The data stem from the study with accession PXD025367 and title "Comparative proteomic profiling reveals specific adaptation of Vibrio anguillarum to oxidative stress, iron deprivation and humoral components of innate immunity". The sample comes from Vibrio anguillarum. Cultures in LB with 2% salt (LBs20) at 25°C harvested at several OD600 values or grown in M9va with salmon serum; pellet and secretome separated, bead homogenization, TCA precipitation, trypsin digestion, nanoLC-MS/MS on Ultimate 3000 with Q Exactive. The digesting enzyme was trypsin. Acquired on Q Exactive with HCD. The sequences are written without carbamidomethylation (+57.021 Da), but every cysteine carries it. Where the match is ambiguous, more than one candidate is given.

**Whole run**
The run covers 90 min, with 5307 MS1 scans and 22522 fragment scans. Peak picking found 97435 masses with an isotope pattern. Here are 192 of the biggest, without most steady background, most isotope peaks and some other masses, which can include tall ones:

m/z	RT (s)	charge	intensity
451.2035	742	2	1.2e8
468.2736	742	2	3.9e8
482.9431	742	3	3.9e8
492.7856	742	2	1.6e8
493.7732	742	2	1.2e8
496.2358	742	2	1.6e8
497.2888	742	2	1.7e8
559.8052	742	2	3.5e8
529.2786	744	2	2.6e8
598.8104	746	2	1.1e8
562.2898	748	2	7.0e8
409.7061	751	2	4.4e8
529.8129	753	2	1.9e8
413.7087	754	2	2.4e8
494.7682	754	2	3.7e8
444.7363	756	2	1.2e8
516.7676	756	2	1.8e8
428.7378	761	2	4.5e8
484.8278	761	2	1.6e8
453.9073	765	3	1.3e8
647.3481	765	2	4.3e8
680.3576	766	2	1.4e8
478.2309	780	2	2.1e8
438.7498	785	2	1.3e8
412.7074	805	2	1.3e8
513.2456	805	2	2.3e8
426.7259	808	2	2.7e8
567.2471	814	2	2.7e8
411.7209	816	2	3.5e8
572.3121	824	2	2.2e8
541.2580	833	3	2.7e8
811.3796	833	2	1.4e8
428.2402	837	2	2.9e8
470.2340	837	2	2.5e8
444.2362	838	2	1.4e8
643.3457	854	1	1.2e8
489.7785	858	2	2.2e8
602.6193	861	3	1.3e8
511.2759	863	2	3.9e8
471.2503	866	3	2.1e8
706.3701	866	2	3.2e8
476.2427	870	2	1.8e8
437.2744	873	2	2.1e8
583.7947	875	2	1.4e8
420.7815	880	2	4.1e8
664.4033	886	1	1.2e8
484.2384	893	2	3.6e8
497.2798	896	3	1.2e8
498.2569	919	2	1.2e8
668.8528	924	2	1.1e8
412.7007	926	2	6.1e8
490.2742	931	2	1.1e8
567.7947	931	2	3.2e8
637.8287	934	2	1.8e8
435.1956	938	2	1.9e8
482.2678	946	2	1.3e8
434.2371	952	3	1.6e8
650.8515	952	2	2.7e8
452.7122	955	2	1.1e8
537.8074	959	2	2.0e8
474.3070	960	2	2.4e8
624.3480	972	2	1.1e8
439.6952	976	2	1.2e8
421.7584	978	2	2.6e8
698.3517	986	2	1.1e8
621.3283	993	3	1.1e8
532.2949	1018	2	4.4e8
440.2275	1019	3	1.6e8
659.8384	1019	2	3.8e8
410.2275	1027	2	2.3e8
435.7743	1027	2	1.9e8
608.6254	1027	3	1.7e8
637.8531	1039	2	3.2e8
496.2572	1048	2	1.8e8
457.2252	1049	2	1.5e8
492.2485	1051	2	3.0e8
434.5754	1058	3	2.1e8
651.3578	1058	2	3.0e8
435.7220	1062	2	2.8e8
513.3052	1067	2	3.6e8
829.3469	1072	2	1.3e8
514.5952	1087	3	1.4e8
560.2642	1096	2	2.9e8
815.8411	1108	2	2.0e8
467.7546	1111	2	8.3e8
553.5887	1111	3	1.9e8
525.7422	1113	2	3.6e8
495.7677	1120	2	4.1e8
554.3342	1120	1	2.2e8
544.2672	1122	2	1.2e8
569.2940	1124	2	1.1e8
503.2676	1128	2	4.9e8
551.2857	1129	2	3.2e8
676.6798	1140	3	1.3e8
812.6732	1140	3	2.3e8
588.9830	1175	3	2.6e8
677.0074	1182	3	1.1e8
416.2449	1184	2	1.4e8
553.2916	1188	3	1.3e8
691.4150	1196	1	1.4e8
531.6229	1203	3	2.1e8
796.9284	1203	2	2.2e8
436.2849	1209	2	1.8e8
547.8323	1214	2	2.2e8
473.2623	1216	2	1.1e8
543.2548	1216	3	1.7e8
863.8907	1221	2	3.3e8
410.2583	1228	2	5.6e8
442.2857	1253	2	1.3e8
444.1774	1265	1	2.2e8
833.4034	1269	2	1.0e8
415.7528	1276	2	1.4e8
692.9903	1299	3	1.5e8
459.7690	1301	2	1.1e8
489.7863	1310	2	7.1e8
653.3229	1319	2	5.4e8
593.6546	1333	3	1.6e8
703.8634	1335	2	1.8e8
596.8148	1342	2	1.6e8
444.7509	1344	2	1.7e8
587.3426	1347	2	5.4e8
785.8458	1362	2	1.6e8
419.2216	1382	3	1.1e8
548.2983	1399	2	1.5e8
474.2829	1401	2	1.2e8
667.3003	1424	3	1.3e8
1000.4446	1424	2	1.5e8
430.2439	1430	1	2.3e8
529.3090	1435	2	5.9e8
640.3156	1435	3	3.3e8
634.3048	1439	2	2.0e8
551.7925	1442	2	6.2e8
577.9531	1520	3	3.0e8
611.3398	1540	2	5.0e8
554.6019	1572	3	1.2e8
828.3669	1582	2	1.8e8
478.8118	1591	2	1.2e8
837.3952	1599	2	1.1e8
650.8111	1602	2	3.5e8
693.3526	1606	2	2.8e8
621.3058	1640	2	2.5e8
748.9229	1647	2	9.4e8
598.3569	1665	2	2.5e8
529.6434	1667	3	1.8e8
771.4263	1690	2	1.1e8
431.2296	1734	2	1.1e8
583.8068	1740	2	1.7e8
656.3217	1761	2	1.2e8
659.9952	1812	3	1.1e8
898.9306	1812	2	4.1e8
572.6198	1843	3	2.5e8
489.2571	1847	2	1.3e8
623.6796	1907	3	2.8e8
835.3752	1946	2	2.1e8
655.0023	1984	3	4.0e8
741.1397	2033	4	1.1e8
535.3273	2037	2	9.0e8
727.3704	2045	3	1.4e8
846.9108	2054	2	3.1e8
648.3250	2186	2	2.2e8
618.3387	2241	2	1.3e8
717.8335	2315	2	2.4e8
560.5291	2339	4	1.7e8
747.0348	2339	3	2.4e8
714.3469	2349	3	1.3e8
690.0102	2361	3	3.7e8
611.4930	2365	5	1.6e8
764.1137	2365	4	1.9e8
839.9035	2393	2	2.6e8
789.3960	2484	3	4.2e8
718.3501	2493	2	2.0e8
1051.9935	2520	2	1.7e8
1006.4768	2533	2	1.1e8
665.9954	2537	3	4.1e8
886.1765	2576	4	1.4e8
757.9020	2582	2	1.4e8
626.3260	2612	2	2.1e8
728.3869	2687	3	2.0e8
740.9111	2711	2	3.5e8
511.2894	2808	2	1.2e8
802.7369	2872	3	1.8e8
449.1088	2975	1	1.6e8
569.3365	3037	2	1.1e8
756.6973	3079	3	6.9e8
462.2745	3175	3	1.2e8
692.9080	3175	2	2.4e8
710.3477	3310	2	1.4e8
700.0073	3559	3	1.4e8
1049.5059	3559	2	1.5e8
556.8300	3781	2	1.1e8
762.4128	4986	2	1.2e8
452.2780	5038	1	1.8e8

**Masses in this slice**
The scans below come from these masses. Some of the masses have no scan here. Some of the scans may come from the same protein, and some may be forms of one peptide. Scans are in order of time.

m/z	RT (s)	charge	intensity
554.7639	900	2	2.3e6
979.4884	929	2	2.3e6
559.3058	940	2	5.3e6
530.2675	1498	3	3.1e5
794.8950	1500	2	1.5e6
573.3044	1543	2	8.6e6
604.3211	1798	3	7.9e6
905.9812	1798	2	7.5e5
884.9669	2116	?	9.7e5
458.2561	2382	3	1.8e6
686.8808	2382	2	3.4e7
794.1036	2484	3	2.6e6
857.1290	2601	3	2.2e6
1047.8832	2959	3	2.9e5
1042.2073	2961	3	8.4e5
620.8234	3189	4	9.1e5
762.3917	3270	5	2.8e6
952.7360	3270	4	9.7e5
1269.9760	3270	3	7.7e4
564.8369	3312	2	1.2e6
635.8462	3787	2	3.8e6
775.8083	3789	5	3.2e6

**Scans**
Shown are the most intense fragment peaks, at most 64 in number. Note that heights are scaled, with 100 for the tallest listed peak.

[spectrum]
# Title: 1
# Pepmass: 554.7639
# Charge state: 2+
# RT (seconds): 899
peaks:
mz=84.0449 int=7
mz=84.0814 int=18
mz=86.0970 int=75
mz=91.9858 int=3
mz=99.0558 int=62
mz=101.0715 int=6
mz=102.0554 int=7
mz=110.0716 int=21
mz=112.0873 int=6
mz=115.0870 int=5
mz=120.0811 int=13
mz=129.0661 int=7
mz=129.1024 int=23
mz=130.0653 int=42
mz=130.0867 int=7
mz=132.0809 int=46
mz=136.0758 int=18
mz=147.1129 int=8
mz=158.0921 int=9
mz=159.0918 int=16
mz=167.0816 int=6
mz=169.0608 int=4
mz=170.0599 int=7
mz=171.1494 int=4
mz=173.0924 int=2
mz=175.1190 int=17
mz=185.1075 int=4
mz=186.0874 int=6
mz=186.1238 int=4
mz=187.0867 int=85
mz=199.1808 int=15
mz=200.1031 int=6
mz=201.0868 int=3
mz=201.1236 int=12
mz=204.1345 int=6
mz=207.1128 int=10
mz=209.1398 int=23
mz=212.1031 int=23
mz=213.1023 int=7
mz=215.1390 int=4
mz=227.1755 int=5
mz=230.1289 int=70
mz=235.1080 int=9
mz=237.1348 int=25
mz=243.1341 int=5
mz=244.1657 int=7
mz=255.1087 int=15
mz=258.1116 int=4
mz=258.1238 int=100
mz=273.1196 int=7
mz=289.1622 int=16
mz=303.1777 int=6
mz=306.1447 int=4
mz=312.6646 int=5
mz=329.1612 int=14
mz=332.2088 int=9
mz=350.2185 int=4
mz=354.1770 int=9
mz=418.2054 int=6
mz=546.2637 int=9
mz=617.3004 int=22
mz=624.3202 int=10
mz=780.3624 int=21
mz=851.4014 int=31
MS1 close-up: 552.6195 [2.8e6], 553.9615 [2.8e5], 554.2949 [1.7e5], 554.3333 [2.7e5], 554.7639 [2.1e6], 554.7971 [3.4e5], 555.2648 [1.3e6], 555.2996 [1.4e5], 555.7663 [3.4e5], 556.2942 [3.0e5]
Peptide matches:
- AWAYAQEGGR: firm
Protein: Formate-dependent phosphoribosylglycinamide formyltransferase (purT, A0AAW4AGD6)
Ion assignments: 84.0449 -> imm(E-H2O), 101.0715 -> imm(Q), 102.0554 -> imm(E), 112.0873 -> imm(R-NH3), 136.0758 -> imm(Y), 158.0921 -> y1-NH3+, 159.0918 -> imm(W), 175.1190 -> y1+, 230.1289 -> a2+, 258.1238 -> b2+, 289.1622 -> y3+, 306.1447 -> internal AYA, 329.1612 -> b3+, 418.2054 -> y4+, 546.2637 -> y5+, 617.3004 -> y6+, 780.3624 -> y7+, 851.4014 -> y8+

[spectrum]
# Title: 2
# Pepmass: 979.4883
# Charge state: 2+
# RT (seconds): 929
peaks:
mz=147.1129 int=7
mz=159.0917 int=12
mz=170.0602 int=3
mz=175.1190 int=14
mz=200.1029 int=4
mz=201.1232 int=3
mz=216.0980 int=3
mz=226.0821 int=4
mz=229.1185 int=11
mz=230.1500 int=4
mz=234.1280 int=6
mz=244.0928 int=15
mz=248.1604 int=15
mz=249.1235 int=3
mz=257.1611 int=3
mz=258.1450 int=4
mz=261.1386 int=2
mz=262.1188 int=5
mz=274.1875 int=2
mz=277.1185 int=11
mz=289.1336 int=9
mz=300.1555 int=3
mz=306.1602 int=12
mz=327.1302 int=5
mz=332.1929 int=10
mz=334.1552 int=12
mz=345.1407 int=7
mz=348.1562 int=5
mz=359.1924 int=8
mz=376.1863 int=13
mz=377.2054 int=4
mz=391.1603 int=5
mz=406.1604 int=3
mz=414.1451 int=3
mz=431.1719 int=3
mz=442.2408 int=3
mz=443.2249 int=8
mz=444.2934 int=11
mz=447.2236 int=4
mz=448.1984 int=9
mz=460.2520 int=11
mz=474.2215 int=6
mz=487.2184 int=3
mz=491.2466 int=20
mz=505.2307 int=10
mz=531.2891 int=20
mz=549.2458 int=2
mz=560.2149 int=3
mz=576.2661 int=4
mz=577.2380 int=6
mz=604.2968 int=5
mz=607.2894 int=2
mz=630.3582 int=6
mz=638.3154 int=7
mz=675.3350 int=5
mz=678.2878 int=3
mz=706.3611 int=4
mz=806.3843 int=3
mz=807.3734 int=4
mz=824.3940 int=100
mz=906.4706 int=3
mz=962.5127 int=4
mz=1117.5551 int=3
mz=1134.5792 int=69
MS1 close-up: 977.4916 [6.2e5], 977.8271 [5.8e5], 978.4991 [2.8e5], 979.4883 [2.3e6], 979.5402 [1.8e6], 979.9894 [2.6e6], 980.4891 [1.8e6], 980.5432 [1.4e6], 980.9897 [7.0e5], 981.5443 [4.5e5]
Peptide matches: no confident match

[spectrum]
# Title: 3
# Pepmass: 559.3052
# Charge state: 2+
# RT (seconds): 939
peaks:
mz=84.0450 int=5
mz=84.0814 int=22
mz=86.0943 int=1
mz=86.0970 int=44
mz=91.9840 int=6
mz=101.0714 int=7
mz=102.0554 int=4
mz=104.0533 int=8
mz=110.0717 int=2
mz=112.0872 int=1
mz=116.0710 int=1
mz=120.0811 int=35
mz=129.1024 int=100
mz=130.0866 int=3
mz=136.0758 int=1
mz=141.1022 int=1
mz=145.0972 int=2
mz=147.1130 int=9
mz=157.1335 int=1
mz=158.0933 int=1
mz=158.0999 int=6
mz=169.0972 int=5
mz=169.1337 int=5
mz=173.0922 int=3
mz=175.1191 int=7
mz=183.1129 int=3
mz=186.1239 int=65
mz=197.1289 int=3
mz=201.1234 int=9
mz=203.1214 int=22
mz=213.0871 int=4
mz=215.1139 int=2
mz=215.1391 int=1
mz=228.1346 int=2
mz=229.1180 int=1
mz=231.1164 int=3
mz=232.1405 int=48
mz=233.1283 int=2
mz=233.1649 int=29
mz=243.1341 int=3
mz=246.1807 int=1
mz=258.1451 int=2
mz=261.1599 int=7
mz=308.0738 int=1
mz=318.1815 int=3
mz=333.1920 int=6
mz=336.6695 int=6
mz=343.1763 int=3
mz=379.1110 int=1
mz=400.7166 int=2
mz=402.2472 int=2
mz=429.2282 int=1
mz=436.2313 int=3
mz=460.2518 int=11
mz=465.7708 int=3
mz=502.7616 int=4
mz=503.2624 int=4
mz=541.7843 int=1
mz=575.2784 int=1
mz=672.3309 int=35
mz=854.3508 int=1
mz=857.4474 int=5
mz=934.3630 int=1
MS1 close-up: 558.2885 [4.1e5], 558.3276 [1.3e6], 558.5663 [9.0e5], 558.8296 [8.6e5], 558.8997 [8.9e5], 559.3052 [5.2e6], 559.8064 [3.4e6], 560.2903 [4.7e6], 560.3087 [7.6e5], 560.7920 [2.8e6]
Peptide matches:
- LFGKPDIDGR: firm
Protein: Formate-dependent phosphoribosylglycinamide formyltransferase (purT, A0AAW4AGD6)
Ion assignments: 84.0814 -> imm(K-NH3), 86.0970 -> imm(L/I), 112.0872 -> imm(R-NH3), 120.0811 -> imm(F), 158.0933 -> y1-NH3+, 175.1191 -> y1+, 186.1239 -> internal GK, 201.1234 -> internal DI-CO, 213.0871 -> internal PD, 215.1139 -> y2-NH3+, 229.1180 -> internal DI, 232.1405 -> y2+, 233.1649 -> a2+, 261.1599 -> b2+, 318.1815 -> b3+, 333.1920 -> internal FGK, 336.6695 -> y6++, 400.7166 -> y7++, 429.2282 -> y8++, 460.2518 -> y4+, 502.7616 -> y9++, 503.2624 -> y9++ M+1, 575.2784 -> y5+, 672.3309 -> y6+, 857.4474 -> y8+

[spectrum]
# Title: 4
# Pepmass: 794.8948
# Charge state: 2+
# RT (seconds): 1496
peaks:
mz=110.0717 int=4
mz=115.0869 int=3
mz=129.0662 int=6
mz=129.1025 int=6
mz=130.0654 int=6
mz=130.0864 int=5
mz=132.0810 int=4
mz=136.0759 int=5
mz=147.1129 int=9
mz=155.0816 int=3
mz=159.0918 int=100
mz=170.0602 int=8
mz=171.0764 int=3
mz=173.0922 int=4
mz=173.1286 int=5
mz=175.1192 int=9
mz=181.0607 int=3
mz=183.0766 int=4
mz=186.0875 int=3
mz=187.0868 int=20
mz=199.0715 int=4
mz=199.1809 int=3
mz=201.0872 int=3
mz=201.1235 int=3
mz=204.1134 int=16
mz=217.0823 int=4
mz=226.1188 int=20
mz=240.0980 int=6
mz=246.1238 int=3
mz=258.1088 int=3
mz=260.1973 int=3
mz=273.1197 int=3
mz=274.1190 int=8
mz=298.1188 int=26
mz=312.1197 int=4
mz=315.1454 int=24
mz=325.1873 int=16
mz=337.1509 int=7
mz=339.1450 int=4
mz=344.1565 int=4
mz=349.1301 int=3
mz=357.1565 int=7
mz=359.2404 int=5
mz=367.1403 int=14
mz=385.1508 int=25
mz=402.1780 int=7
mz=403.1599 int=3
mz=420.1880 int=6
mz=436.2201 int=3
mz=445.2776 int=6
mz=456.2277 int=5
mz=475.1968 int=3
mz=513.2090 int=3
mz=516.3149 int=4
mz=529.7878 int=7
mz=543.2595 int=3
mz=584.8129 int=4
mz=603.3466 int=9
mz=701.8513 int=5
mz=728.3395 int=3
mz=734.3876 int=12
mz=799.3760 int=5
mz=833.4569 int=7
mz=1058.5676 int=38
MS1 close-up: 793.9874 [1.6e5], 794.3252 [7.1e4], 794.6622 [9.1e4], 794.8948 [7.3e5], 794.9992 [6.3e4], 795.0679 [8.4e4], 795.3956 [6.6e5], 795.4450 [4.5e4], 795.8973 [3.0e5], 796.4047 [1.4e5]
Peptide matches:
- ESWQPQVMSANAIK: firm
Protein: Formate-dependent phosphoribosylglycinamide formyltransferase (purT, A0AAW4AGD6)
Ion assignments: 129.1025 -> y1-H2O+, 130.0864 -> y1-NH3+, 147.1129 -> y1+, 159.0918 -> imm(W), 186.0875 -> internal AN, 199.0715 -> b2-H2O+, 217.0823 -> b2+, 226.1188 -> internal QP, 246.1238 -> internal SW-CO, 260.1973 -> y2+, 273.1197 -> internal SAN, 274.1190 -> internal SW, 315.1454 -> internal WQ, 325.1873 -> internal PQV, 344.1565 -> internal SANA, 385.1508 -> b3-H2O+, 402.1780 -> internal SWQ, 403.1599 -> b3+, 445.2776 -> y4+, 456.2277 -> internal PQVM, 513.2090 -> b4-H2O+, 516.3149 -> y5+, 529.7878 -> y10++, 543.2595 -> internal PQVMS, 584.8129 -> y11-H2O++, 603.3466 -> y6+, 734.3876 -> y7+, 833.4569 -> y8+, 1058.5676 -> y10+

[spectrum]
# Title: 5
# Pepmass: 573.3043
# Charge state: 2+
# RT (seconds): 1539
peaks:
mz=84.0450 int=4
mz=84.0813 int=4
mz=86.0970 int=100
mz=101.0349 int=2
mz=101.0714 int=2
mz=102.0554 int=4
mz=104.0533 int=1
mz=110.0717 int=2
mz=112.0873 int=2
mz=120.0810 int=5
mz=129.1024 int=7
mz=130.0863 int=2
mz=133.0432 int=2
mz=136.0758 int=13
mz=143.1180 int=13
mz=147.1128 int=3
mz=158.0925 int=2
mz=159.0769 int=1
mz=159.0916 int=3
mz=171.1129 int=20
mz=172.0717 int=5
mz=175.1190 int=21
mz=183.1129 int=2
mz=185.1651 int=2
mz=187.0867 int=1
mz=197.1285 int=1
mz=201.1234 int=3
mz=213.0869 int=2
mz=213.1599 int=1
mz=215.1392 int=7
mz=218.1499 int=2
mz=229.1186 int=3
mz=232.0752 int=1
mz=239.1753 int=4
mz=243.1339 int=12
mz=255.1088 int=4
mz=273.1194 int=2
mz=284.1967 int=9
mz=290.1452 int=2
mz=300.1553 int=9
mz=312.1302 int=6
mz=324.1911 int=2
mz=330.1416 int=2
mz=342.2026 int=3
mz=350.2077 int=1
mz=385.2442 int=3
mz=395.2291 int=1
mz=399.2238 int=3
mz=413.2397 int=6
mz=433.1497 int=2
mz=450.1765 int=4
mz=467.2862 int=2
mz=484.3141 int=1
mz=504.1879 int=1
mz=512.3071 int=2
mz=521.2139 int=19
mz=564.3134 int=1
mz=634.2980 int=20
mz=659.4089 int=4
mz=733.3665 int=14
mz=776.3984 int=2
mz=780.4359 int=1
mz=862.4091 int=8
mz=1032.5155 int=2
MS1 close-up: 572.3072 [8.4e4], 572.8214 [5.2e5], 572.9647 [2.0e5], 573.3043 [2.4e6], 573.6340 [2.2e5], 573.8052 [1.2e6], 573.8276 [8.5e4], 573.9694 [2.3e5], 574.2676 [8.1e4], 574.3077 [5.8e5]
Peptide matches:
- LGLEVIACDR: firm
Protein: Formate-dependent phosphoribosylglycinamide formyltransferase (purT, A0AAW4AGD6)
Ion assignments: 84.0450 -> imm(E-H2O), 86.0970 -> imm(L/I), 102.0554 -> imm(E), 112.0873 -> imm(R-NH3), 133.0432 -> imm(C(cam)), 143.1180 -> a2+, 158.0925 -> y1-NH3+, 171.1129 -> b2+, 175.1190 -> y1+, 185.1651 -> internal VI-CO, 201.1234 -> internal EV-CO, 213.1599 -> internal VI, 215.1392 -> internal LE-CO, 229.1186 -> internal EV, 232.0752 -> internal AC, 243.1339 -> internal LE, 273.1194 -> y2-NH3+, 284.1967 -> b3+, 290.1452 -> y2+, 300.1553 -> internal GLE, 324.1911 -> internal LEV-H2O, 342.2026 -> internal LEV, 385.2442 -> a4+, 395.2291 -> b4-H2O+, 399.2238 -> internal GLEV, 413.2397 -> b4+, 433.1497 -> y3-NH3+, 450.1765 -> y3+, 484.3141 -> a5+, 504.1879 -> y4-NH3+, 512.3071 -> b5+, 521.2139 -> y4+, 634.2980 -> y5+, 733.3665 -> y6+, 862.4091 -> y7+, 1032.5155 -> y9+

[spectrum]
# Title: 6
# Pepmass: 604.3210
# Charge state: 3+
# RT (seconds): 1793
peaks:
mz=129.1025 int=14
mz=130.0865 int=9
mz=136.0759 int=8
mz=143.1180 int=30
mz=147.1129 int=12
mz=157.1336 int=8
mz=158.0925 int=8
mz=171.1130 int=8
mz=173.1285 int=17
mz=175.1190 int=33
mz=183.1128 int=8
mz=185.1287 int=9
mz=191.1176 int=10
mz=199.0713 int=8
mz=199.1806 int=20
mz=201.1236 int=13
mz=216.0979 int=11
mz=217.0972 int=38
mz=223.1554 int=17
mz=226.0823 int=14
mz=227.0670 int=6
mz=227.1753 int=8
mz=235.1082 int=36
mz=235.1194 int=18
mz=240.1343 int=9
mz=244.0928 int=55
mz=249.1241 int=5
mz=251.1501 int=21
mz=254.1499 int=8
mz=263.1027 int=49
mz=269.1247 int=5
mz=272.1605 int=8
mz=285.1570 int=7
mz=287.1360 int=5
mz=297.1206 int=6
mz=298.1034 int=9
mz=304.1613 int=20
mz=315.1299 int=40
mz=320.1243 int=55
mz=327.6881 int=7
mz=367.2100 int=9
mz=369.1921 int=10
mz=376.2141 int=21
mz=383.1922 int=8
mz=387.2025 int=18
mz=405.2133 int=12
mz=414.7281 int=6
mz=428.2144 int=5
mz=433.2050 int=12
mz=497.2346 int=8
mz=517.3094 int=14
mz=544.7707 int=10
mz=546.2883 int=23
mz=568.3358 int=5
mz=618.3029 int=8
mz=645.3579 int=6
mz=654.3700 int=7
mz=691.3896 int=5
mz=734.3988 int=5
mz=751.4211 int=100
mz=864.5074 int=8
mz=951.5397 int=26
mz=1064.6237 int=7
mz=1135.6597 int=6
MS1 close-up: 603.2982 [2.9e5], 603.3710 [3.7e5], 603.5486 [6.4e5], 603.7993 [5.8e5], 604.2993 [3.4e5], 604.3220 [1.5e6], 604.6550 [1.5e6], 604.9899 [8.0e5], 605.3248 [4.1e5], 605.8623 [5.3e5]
Peptide matches:
- FDGINEALSIPHTQLR: firm
Protein: Formate-dependent phosphoribosylglycinamide formyltransferase (purT, A0AAW4AGD6)
Ion assignments: 143.1180 -> internal GI-CO, 157.1336 -> internal AL-CO, 158.0925 -> y1-NH3+, 171.1130 -> internal GI, 173.1285 -> internal LS-CO, 175.1190 -> y1+, 183.1128 -> internal LS-H2O, 185.1287 -> internal AL, 201.1236 -> internal LS, 216.0979 -> internal NE-CO, 226.0823 -> internal NE-H2O, 235.1082 -> a2+, 235.1194 -> internal PH, 244.0928 -> internal NE, 254.1499 -> internal ALS-H2O, 263.1027 -> b2+, 272.1605 -> internal ALS, 285.1570 -> internal GIN, 297.1206 -> internal NEA-H2O, 315.1299 -> internal NEA, 320.1243 -> b3+, 327.6881 -> y5++, 367.2100 -> y6-H2O++, 376.2141 -> y6++, 405.2133 -> a4+, 428.2144 -> internal INEA, 433.2050 -> b4+, 517.3094 -> y4+, 568.3358 -> y10++, 654.3700 -> y5+, 734.3988 -> y6-NH3+, 751.4211 -> y6+, 864.5074 -> y7+, 951.5397 -> y8+, 1064.6237 -> y9+, 1135.6597 -> y10+

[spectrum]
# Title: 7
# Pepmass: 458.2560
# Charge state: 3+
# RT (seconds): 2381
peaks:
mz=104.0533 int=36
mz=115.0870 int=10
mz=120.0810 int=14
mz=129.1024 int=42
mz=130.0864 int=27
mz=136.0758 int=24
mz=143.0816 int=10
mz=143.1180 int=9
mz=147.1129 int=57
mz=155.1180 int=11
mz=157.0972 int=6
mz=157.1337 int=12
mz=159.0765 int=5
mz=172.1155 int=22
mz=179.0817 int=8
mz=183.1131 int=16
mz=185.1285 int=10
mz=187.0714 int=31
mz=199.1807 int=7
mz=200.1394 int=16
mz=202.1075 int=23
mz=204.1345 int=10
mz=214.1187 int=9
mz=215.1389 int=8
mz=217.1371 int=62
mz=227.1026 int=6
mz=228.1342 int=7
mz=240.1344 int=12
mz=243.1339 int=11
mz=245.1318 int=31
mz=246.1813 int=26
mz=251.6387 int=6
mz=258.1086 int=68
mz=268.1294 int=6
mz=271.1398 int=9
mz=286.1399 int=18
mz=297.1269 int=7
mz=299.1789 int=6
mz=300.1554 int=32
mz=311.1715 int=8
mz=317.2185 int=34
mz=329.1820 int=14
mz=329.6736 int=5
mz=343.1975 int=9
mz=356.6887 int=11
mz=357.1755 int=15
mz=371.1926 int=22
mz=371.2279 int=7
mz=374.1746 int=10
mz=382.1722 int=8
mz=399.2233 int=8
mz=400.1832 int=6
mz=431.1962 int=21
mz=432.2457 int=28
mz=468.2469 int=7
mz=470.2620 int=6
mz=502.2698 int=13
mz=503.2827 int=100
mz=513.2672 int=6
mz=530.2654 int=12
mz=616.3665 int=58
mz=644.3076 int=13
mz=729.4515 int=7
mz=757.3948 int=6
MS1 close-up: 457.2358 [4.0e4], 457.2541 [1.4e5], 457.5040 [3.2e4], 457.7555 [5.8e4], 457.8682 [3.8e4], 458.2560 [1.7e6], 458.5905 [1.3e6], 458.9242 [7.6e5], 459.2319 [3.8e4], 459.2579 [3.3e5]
Peptide matches:
- MLEGVNILADAVK: firm
Protein: Chaperonin GroEL (groL, A0ABD4KMS5)
Ion assignments: 104.0533 -> imm(M), 129.1024 -> y1-H2O+, 130.0864 -> y1-NH3+, 147.1129 -> y1+, 157.0972 -> internal GV, 157.1337 -> internal LA-CO, 159.0765 -> internal EG-CO, 185.1285 -> internal LA, 187.0714 -> internal EG, 200.1394 -> internal NI-CO, 214.1187 -> internal VN, 215.1389 -> internal LE-CO, 217.1371 -> a2+, 228.1342 -> internal NI, 243.1339 -> internal LE, 245.1318 -> b2+, 246.1813 -> y2+, 258.1086 -> internal ADA, 268.1294 -> internal EGV-H2O, 271.1398 -> internal GVN, 286.1399 -> internal EGV, 300.1554 -> internal LEG, 317.2185 -> y3+, 357.1755 -> internal ADAV, 371.1926 -> internal LADA, 374.1746 -> b3+, 399.2233 -> internal LEGV, 400.1832 -> internal EGVN, 431.1962 -> b4+, 432.2457 -> y4+, 502.2698 -> a5+, 503.2827 -> y5+, 530.2654 -> b5+, 616.3665 -> y6+, 644.3076 -> b6+, 729.4515 -> y7+, 757.3948 -> b7+

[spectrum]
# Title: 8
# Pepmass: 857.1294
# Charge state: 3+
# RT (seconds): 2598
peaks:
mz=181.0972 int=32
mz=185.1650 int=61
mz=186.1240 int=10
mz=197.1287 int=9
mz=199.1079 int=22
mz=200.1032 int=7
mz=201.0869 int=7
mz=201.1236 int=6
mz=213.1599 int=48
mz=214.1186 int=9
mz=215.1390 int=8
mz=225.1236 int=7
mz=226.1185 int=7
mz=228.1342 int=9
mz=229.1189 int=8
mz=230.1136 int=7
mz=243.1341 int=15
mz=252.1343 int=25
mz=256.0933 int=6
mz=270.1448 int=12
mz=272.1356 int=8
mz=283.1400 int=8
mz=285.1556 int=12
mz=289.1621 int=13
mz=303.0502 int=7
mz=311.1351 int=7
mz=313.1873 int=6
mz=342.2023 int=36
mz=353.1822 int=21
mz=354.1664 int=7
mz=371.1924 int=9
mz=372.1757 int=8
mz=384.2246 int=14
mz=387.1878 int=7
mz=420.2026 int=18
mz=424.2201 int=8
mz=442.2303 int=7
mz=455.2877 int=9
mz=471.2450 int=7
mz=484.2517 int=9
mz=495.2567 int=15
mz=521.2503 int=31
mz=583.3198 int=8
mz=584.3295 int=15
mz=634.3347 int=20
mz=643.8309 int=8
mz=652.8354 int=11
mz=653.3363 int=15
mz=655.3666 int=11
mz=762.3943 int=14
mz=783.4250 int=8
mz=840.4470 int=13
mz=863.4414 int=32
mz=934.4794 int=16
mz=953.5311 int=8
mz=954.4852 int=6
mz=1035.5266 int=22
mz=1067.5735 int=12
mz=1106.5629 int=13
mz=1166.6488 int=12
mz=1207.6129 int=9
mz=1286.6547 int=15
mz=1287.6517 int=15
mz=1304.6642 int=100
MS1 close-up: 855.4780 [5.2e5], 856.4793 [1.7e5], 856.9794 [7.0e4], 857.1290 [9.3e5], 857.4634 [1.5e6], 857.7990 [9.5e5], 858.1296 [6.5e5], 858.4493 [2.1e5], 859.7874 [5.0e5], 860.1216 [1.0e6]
Peptide matches:
- LVELEAQGLNVVPTATATQLTMNR: firm
Protein: Formate-dependent phosphoribosylglycinamide formyltransferase (purT, A0AAW4AGD6)
Ion assignments: 181.0972 -> internal PT-H2O, 185.1650 -> a2+, 186.1240 -> internal NV-CO, 197.1287 -> internal VP, 199.1079 -> internal PT, 200.1032 -> internal AQ, 201.0869 -> internal EA, 201.1236 -> internal VE-CO, 213.1599 -> b2+, 214.1186 -> internal NV, 215.1390 -> internal LT, 225.1236 -> internal EL-H2O, 228.1342 -> internal LN, 229.1189 -> internal VE, 230.1136 -> internal TQ, 243.1341 -> internal EL, 252.1343 -> internal PTA-H2O, 270.1448 -> internal PTA, 272.1356 -> y2-NH3+, 285.1556 -> internal GLN, 289.1621 -> y2+, 313.1873 -> internal NVV, 342.2023 -> b3+, 354.1664 -> internal ELE-H2O, 371.1924 -> internal PTAT, 372.1757 -> internal ELE, 384.2246 -> internal GLNV, 420.2026 -> y3+, 442.2303 -> internal LEAQ, 455.2877 -> b4+, 471.2450 -> internal VELE, 521.2503 -> y4+, 584.3295 -> b5+, 634.3347 -> y5+, 643.8309 -> y12-H2O++, 652.8354 -> y12++, 653.3363 -> y12++ M+1, 655.3666 -> b6+, 762.3943 -> y6+, 783.4250 -> b7+, 840.4470 -> b8+, 863.4414 -> y7+, 934.4794 -> y8+, 953.5311 -> b9+, 1035.5266 -> y9+, 1067.5735 -> b10+, 1106.5629 -> y10+, 1166.6488 -> b11+, 1207.6129 -> y11+, 1286.6547 -> y12-H2O+, 1287.6517 -> y12-H2O+ M+1, 1304.6642 -> y12+

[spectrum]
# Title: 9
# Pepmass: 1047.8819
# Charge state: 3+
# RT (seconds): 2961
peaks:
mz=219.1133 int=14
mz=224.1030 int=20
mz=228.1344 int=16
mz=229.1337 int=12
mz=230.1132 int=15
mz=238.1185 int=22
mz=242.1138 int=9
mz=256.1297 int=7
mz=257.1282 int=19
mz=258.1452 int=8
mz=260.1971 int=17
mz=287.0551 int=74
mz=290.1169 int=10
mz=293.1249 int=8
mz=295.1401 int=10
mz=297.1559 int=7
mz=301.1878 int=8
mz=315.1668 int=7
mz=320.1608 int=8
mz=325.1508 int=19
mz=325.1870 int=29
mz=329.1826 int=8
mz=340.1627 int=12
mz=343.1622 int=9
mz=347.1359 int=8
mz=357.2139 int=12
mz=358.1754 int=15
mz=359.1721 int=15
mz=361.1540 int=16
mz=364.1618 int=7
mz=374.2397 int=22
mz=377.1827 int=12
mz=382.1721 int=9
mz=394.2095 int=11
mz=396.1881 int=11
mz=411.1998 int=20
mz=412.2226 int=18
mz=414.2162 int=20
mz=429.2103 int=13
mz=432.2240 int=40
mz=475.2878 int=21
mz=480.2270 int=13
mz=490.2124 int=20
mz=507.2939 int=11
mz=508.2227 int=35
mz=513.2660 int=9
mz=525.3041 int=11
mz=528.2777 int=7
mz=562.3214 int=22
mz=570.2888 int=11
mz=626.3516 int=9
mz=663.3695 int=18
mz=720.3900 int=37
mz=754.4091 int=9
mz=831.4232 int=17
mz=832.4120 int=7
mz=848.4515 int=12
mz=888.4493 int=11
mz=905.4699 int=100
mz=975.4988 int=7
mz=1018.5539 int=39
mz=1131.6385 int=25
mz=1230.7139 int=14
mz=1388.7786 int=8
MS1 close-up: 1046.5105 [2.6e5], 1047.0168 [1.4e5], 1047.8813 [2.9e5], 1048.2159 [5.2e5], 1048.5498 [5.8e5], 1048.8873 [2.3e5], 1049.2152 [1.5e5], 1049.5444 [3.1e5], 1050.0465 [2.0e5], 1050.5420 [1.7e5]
Peptide matches:
- AFTGMPINSITQYGP[+15.9949]SASAVILGQGTSTNLK with an M+1 precursor: fair
- AFTGMP[+15.9949]INSITQYGPSASAVILGQGTSTNLK with an M+1 precursor: speculative
- AFTGM[+15.9949]PINSITQYGPSASAVILGQGTSTNLK with an M+1 precursor: speculative
Protein: Formate-dependent phosphoribosylglycinamide formyltransferase (purT, A0AAW4AGD6)
Ion assignments under the best match: 219.1133 -> b2+, 228.1344 -> internal IN, 230.1132 -> internal TQ, 258.1452 -> internal SAV, 260.1971 -> y2+, 290.1169 -> internal TGM, 297.1559 -> internal INS-H2O, 315.1668 -> internal INS, 320.1608 -> b3+, 325.1870 -> internal PIN, 329.1826 -> internal TNL, 357.2139 -> y3-NH3+, 359.1721 -> b4-H2O+, 374.2397 -> y3+, 377.1827 -> b4+, 412.2226 -> internal PINS, 475.2878 -> y4+, 480.2270 -> a5+, 490.2124 -> b5-H2O+, 508.2227 -> b5+, 525.3041 -> internal PINSI, 562.3214 -> y5+, 626.3516 -> internal PINSIT, 663.3695 -> y6+, 720.3900 -> y7+, 831.4232 -> y8-NH3+, 848.4515 -> y8+, 888.4493 -> y9-NH3+, 905.4699 -> y9+, 1018.5539 -> y10+, 1131.6385 -> y11+, 1230.7139 -> y12+, 1388.7786 -> y14+

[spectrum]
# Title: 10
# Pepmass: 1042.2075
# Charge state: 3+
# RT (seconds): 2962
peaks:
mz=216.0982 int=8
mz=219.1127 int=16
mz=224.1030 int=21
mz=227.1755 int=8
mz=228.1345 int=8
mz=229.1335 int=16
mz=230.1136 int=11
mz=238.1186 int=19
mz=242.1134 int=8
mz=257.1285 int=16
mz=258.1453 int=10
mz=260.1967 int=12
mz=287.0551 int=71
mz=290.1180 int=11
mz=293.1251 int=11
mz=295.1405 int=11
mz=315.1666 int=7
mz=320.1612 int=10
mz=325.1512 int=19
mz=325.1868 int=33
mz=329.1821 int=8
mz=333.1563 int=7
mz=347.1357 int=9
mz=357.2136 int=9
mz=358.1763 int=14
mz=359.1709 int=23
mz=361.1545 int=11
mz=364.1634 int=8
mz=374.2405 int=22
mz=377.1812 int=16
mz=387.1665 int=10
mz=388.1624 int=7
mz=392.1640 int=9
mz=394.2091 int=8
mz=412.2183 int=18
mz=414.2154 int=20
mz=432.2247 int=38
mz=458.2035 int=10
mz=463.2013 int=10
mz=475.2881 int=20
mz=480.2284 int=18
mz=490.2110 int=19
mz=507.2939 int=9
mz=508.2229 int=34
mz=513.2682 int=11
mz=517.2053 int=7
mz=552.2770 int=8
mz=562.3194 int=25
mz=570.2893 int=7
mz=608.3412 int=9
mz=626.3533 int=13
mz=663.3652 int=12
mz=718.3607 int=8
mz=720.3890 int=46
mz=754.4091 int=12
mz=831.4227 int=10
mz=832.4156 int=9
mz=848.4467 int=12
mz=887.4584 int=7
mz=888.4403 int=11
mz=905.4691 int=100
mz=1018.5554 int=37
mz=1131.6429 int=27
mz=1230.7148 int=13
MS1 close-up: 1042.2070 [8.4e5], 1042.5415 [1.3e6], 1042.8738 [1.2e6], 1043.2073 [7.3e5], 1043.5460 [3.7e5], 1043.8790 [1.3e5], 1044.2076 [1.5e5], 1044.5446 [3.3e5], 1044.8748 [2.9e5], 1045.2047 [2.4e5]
Peptide matches:
- AFTGMPINSITQYGPSASAVILGQGTSTNLK: firm
Protein: Formate-dependent phosphoribosylglycinamide formyltransferase (purT, A0AAW4AGD6)
Ion assignments: 216.0982 -> internal TN, 219.1127 -> b2+, 224.1030 -> internal GPS-H2O, 227.1755 -> internal IL, 228.1345 -> internal IN, 230.1136 -> internal TQ, 242.1134 -> internal GPS, 258.1453 -> internal SAV, 260.1967 -> y2+, 290.1180 -> internal TGM, 315.1666 -> internal INS, 320.1612 -> b3+, 325.1868 -> internal PIN, 329.1821 -> internal TNL, 357.2136 -> y3-NH3+, 359.1709 -> b4-H2O+, 374.2405 -> y3+, 377.1812 -> b4+, 412.2183 -> internal PINS, 475.2881 -> y4+, 480.2284 -> a5+, 490.2110 -> b5-H2O+, 508.2229 -> b5+, 513.2682 -> internal PSASAV, 562.3194 -> y5+, 626.3533 -> internal PINSIT, 663.3652 -> y6+, 718.3607 -> b7+, 720.3890 -> y7+, 831.4227 -> y8-NH3+, 848.4467 -> y8+, 887.4584 -> y9-H2O+, 888.4403 -> y9-NH3+, 905.4691 -> y9+, 1018.5554 -> y10+, 1131.6429 -> y11+, 1230.7148 -> y12+

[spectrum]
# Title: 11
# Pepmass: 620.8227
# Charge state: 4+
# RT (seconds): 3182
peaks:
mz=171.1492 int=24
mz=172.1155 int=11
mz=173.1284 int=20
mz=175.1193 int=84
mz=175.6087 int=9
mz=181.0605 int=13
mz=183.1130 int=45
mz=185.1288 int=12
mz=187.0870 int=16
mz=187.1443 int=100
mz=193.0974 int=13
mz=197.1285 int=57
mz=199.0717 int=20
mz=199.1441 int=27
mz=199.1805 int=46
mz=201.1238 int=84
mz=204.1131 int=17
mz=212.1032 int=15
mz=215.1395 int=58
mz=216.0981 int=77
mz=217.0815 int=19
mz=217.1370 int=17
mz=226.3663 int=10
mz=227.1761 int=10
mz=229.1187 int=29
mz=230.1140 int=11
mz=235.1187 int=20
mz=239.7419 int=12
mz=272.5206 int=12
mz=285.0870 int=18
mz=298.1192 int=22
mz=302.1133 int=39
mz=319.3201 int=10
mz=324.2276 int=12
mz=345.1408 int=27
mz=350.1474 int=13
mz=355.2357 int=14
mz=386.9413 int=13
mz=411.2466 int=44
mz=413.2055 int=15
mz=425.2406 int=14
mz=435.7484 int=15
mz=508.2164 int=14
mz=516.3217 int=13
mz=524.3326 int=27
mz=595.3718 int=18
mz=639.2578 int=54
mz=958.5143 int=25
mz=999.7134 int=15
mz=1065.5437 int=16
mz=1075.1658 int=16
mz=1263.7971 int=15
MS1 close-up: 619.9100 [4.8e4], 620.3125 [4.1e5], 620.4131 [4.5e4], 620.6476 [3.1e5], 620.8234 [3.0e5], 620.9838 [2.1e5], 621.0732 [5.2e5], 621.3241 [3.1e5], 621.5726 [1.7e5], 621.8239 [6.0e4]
Peptide matches:
- PHDTGMVTLISQELSEFALHVR: good
Protein: Formate-dependent phosphoribosylglycinamide formyltransferase (purT, A0AAW4AGD6)
Ion assignments: 175.1193 -> y1+, 235.1187 -> b2+, 345.1408 -> internal SQE, 350.1474 -> b3+, 411.2466 -> y3+, 508.2164 -> b5+, 524.3326 -> y4+, 595.3718 -> y5+, 639.2578 -> b6+, 958.5143 -> y8+, 1065.5437 -> b10+

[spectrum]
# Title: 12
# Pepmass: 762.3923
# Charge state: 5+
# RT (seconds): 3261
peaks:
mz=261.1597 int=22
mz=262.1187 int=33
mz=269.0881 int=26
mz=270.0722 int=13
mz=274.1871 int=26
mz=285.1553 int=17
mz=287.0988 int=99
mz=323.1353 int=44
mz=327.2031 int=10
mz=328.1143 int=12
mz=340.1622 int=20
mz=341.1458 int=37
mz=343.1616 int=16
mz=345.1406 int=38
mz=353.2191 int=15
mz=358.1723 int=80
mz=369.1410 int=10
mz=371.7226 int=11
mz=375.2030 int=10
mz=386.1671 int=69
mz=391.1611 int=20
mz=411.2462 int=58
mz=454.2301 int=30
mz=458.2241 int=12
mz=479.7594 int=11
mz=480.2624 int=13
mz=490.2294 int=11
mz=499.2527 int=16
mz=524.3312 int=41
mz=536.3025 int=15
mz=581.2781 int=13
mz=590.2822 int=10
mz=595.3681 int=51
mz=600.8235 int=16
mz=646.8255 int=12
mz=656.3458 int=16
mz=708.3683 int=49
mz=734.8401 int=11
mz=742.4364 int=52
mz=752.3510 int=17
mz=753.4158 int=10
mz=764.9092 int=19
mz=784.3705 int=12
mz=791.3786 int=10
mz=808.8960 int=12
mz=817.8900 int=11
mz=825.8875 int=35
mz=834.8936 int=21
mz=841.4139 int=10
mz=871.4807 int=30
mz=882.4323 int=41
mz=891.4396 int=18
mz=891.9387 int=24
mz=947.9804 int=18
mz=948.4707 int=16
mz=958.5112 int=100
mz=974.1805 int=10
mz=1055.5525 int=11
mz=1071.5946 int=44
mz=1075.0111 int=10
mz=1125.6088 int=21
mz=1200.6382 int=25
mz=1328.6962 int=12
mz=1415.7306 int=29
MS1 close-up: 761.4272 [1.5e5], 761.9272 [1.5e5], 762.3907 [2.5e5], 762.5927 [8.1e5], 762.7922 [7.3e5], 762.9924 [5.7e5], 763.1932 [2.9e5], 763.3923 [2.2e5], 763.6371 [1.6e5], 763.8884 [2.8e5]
Against scan 11, the neutral mass is about 1327.66 Da heavier. Shared peaks include that scan's y3+, y4+, y5+ and y8+.
Peptide matches:
- GDNVIFNEVSPRPHDTGMVTLISQELSEFALHVR: good
Protein: Formate-dependent phosphoribosylglycinamide formyltransferase (purT, A0AAW4AGD6)
Ion assignments: 261.1597 -> internal IF, 262.1187 -> internal FN, 269.0881 -> b3-H2O+, 270.0722 -> b3-NH3+, 274.1871 -> y2+, 287.0988 -> b3+, 327.2031 -> internal NVI, 343.1616 -> internal NEV, 345.1406 -> internal SQE, 358.1723 -> a4+, 369.1410 -> b4-NH3+, 371.7226 -> y6++, 375.2030 -> internal IFN, 386.1671 -> b4+, 391.1611 -> internal FNE, 411.2462 -> y3+, 458.2241 -> internal ISQE, 479.7594 -> y8++, 480.2624 -> y8++ M+1, 490.2294 -> internal FNEV, 499.2527 -> b5+, 524.3312 -> y4+, 536.3025 -> y9++, 595.3681 -> y5+, 600.8235 -> y10++, 708.3683 -> y12++, 742.4364 -> y6+, 764.9092 -> y13++, 871.4807 -> y7+, 958.5112 -> y8+, 1071.5946 -> y9+, 1075.0111 -> b20-H2O++, 1200.6382 -> y10+, 1328.6962 -> y11+, 1415.7306 -> y12+

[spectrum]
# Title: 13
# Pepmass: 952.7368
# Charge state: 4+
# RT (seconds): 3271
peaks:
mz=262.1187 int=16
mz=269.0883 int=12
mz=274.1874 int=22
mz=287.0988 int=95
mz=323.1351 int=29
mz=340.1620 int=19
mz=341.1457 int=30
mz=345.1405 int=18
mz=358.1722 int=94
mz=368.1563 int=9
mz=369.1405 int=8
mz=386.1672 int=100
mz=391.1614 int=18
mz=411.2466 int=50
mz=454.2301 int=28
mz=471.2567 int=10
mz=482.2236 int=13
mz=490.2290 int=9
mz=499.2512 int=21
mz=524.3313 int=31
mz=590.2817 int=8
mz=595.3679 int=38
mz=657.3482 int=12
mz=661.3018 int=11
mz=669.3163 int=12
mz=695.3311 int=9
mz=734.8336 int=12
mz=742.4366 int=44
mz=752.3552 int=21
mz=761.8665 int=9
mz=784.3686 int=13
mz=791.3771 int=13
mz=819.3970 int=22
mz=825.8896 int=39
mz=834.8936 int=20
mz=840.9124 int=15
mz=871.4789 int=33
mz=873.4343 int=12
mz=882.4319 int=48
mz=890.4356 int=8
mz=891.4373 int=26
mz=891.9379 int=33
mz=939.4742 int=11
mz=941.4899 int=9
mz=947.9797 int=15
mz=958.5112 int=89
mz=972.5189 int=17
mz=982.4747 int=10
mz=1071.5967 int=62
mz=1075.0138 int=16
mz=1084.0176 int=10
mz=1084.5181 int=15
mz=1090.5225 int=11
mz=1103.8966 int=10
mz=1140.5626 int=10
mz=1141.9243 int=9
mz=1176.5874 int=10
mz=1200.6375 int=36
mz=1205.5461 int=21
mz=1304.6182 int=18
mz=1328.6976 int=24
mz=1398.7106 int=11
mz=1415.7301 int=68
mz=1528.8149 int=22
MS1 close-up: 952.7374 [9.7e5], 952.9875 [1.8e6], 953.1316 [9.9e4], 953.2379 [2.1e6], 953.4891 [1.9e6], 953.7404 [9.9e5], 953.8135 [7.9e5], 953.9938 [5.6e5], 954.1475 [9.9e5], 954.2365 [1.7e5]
Same neutral mass as scan 12, in a different charge state and at about the same time. The peaks in common include scan 12's y5+, y6+, y7+, y8+, y9+, y10+, y11+ and y12+.
Peptide matches:
- GDNVIFNEVSPRPHDTGMVTLISQELSEFALHVR: good
Protein: Formate-dependent phosphoribosylglycinamide formyltransferase (purT, A0AAW4AGD6)
Ion assignments: 262.1187 -> internal FN, 269.0883 -> b3-H2O+, 274.1874 -> y2+, 287.0988 -> b3+, 345.1405 -> internal SQE, 358.1722 -> a4+, 368.1563 -> b4-H2O+, 369.1405 -> b4-NH3+, 386.1672 -> b4+, 391.1614 -> internal FNE, 411.2466 -> y3+, 471.2567 -> a5+, 482.2236 -> b5-NH3+, 490.2290 -> internal FNEV, 499.2512 -> b5+, 524.3313 -> y4+, 595.3679 -> y5+, 742.4366 -> y6+, 871.4789 -> y7+, 941.4899 -> y8-NH3+, 958.5112 -> y8+, 1071.5967 -> y9+, 1075.0138 -> b20-H2O++, 1084.0176 -> b20++, 1084.5181 -> b20++ M+1, 1103.8966 -> y29+++, 1140.5626 -> b21++, 1200.6375 -> y10+, 1328.6976 -> y11+, 1398.7106 -> y12-NH3+, 1415.7301 -> y12+, 1528.8149 -> y13+

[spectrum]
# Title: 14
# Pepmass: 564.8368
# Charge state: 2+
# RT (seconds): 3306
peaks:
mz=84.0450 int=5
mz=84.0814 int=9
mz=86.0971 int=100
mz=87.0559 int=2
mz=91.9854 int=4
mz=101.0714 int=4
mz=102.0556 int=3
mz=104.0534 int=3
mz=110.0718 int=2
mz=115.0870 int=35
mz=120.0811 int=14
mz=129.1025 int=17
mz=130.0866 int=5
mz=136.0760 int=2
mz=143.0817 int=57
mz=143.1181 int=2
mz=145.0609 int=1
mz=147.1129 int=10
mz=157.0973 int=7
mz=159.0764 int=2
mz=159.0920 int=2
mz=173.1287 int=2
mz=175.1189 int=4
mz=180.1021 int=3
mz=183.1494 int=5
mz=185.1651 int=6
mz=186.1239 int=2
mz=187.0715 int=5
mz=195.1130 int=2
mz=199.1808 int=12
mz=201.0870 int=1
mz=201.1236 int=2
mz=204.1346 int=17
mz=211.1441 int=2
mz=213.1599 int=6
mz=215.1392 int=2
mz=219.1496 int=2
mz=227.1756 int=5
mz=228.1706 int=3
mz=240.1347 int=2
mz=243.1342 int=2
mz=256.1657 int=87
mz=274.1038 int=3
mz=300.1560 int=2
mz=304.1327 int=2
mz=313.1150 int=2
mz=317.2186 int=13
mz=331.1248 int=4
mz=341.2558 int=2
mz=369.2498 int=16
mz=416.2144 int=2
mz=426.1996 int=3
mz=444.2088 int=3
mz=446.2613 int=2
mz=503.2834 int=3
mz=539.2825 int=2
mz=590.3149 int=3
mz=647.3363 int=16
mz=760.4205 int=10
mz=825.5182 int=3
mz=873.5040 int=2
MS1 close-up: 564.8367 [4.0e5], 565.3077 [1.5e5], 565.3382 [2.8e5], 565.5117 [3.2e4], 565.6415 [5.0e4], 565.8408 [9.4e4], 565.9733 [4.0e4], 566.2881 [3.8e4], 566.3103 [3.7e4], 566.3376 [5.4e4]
Peptide matches:
- [+43.0058]-VLLLGSGELGK: good
Protein: Formate-dependent phosphoribosylglycinamide formyltransferase (purT, A0AAW4AGD6)
Ion assignments: 84.0450 -> imm(E-H2O), 84.0814 -> imm(K-NH3), 86.0971 -> imm(L/I), 102.0556 -> imm(E), 115.0870 -> a1+, 129.1025 -> y1-H2O+, 130.0866 -> y1-NH3+, 143.0817 -> b1+, 145.0609 -> internal GS, 147.1129 -> y1+, 159.0764 -> internal GE-CO, 186.1239 -> y2-H2O+, 187.0715 -> internal GE, 199.1808 -> internal LL-CO, 204.1346 -> y2+, 215.1392 -> internal EL-CO, 227.1756 -> internal LL, 228.1706 -> a2+, 243.1342 -> internal EL, 256.1657 -> b2+, 274.1038 -> internal SGE, 300.1560 -> internal GEL, 317.2186 -> y3+, 331.1248 -> internal GSGE, 341.2558 -> a3+, 369.2498 -> b3+, 446.2613 -> y4+, 503.2834 -> y5+, 590.3149 -> y6+, 647.3363 -> y7+, 760.4205 -> y8+, 873.5040 -> y9+

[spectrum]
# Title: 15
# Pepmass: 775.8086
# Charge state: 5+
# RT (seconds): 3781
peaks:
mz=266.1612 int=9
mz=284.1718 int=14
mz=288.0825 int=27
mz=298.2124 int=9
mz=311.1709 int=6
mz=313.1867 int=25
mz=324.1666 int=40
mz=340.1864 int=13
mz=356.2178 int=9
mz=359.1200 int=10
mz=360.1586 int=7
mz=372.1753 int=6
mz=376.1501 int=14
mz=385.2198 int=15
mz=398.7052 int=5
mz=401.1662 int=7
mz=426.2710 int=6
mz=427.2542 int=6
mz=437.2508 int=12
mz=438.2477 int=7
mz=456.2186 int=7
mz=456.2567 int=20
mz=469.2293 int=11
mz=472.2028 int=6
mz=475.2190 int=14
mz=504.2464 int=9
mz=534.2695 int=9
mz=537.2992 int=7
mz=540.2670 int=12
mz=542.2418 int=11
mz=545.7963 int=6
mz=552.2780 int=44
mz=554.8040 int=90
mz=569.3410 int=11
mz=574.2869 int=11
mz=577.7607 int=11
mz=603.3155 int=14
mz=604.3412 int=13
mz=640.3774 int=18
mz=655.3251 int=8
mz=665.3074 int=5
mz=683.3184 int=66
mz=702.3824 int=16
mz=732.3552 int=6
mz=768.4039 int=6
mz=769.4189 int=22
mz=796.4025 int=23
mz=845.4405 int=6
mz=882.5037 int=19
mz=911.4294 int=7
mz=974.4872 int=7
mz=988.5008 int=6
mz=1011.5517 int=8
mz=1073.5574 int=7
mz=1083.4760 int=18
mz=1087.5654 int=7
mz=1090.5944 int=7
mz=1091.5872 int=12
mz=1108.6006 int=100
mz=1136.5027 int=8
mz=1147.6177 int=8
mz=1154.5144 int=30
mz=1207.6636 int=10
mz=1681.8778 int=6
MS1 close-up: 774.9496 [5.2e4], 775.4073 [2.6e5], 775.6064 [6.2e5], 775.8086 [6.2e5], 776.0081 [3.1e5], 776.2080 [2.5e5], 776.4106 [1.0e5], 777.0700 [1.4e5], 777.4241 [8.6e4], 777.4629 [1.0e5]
Peptide matches:
- SHVLDMLDGDALQAIIELEKPDYVVPEIEAIATHK with an M+2 precursor: good
Protein: Formate-dependent phosphoribosylglycinamide formyltransferase (purT, A0AAW4AGD6)
Ion assignments: 266.1612 -> y2-H2O+, 284.1718 -> y2+, 288.0825 -> internal DGD, 298.2124 -> internal AII, 313.1867 -> internal ALQ, 324.1666 -> b3+, 340.1864 -> internal PEI, 356.2178 -> internal IIE, 359.1200 -> internal DGDA, 360.1586 -> internal LDM, 372.1753 -> internal ELE, 376.1501 -> internal PDY, 385.2198 -> y3+, 398.7052 -> b7++, 401.1662 -> internal LDGD, 426.2710 -> internal LQAI, 427.2542 -> internal AIIE, 437.2508 -> b4+, 438.2477 -> y4-H2O+, 456.2186 -> b8++, 456.2567 -> y4+, 469.2293 -> internal PEIE, 475.2190 -> internal PDYV, 504.2464 -> internal KPDY, 534.2695 -> b5-H2O+, 540.2670 -> internal PEIEA, 542.2418 -> b10++, 545.7963 -> y10-H2O++, 552.2780 -> b5+, 554.8040 -> y10++, 569.3410 -> y5+, 574.2869 -> internal PDYVV, 577.7607 -> b11++, 604.3412 -> y11++, 640.3774 -> y6+, 655.3251 -> a6+, 665.3074 -> b6-H2O+, 683.3184 -> b6+, 768.4039 -> a7+, 769.4189 -> y7+, 796.4025 -> b7+, 882.5037 -> y8+, 911.4294 -> b8+, 1011.5517 -> y9+, 1083.4760 -> b10+, 1087.5654 -> b20-H2O++, 1090.5944 -> y10-H2O+, 1108.6006 -> y10+, 1136.5027 -> b11-H2O+, 1147.6177 -> y20++, 1154.5144 -> b11+, 1207.6636 -> y11+, 1681.8778 -> y15+

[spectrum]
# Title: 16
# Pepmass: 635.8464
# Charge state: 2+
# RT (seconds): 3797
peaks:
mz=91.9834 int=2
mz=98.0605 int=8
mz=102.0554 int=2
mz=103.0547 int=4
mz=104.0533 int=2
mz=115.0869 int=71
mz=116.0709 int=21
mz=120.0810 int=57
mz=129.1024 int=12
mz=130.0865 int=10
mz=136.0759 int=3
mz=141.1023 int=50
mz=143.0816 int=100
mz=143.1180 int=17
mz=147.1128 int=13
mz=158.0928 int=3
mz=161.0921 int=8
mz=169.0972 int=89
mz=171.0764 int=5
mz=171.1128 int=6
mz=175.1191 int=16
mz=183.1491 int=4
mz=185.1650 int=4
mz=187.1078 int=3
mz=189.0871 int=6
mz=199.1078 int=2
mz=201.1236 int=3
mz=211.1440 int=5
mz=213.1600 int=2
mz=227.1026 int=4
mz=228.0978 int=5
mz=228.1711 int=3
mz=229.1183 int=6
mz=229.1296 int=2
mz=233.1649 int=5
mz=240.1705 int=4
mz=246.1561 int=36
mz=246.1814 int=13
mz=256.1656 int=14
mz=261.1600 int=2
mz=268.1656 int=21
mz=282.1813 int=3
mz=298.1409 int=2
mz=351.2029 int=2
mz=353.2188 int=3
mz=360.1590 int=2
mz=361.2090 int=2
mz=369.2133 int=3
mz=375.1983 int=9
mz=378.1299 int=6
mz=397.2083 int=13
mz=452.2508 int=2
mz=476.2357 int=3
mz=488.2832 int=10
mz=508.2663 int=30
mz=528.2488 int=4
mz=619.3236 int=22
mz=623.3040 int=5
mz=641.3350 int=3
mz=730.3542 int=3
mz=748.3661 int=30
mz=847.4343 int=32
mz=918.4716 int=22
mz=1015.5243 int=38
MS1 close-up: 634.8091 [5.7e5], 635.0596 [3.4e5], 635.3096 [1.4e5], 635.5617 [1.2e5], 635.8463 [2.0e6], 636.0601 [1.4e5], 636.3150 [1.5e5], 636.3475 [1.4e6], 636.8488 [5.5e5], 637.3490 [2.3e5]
Peptide matches: no confident match

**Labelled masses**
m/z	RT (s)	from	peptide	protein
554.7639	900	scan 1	AWAYAQEGGR	purT
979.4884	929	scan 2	unknown	-
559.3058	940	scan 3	LFGKPDIDGR	purT
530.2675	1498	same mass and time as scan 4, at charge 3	ESWQPQVMSANAIK	purT
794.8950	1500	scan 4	ESWQPQVMSANAIK	purT
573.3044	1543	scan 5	LGLEVIACDR	purT
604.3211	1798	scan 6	FDGINEALSIPHTQLR	purT
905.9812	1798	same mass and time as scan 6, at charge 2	FDGINEALSIPHTQLR	purT
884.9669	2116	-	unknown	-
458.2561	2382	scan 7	MLEGVNILADAVK	groL
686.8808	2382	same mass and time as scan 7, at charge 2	MLEGVNILADAVK	groL
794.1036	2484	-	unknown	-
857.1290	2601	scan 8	LVELEAQGLNVVPTATATQLTMNR	purT
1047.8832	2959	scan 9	AFTGMPINSITQYGP[+15.9949]SASAVILGQGTSTNLK with an M+1 precursor (site uncertain)	purT
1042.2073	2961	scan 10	AFTGMPINSITQYGPSASAVILGQGTSTNLK	purT
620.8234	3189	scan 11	PHDTGMVTLISQELSEFALHVR	purT
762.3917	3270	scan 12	GDNVIFNEVSPRPHDTGMVTLISQELSEFALHVR	purT
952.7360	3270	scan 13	GDNVIFNEVSPRPHDTGMVTLISQELSEFALHVR	purT
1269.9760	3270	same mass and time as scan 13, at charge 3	GDNVIFNEVSPRPHDTGMVTLISQELSEFALHVR	purT
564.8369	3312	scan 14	[+43.0058]-VLLLGSGELGK	purT
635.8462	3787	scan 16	unknown	-
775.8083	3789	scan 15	SHVLDMLDGDALQAIIELEKPDYVVPEIEAIATHK with an M+2 precursor	purT

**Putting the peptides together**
- Scans 1, 3, 4, 5, 6, 8, 9, 10, 11, 12, 13, 14 and 15: 11 peptides of Formate-dependent phosphoribosylglycinamide formyltransferase (purT, A0AAW4AGD6). These scans cover residues 13-23, 32-41, 54-112, 175-184, 230-243 and 270-360 of its 391 residues.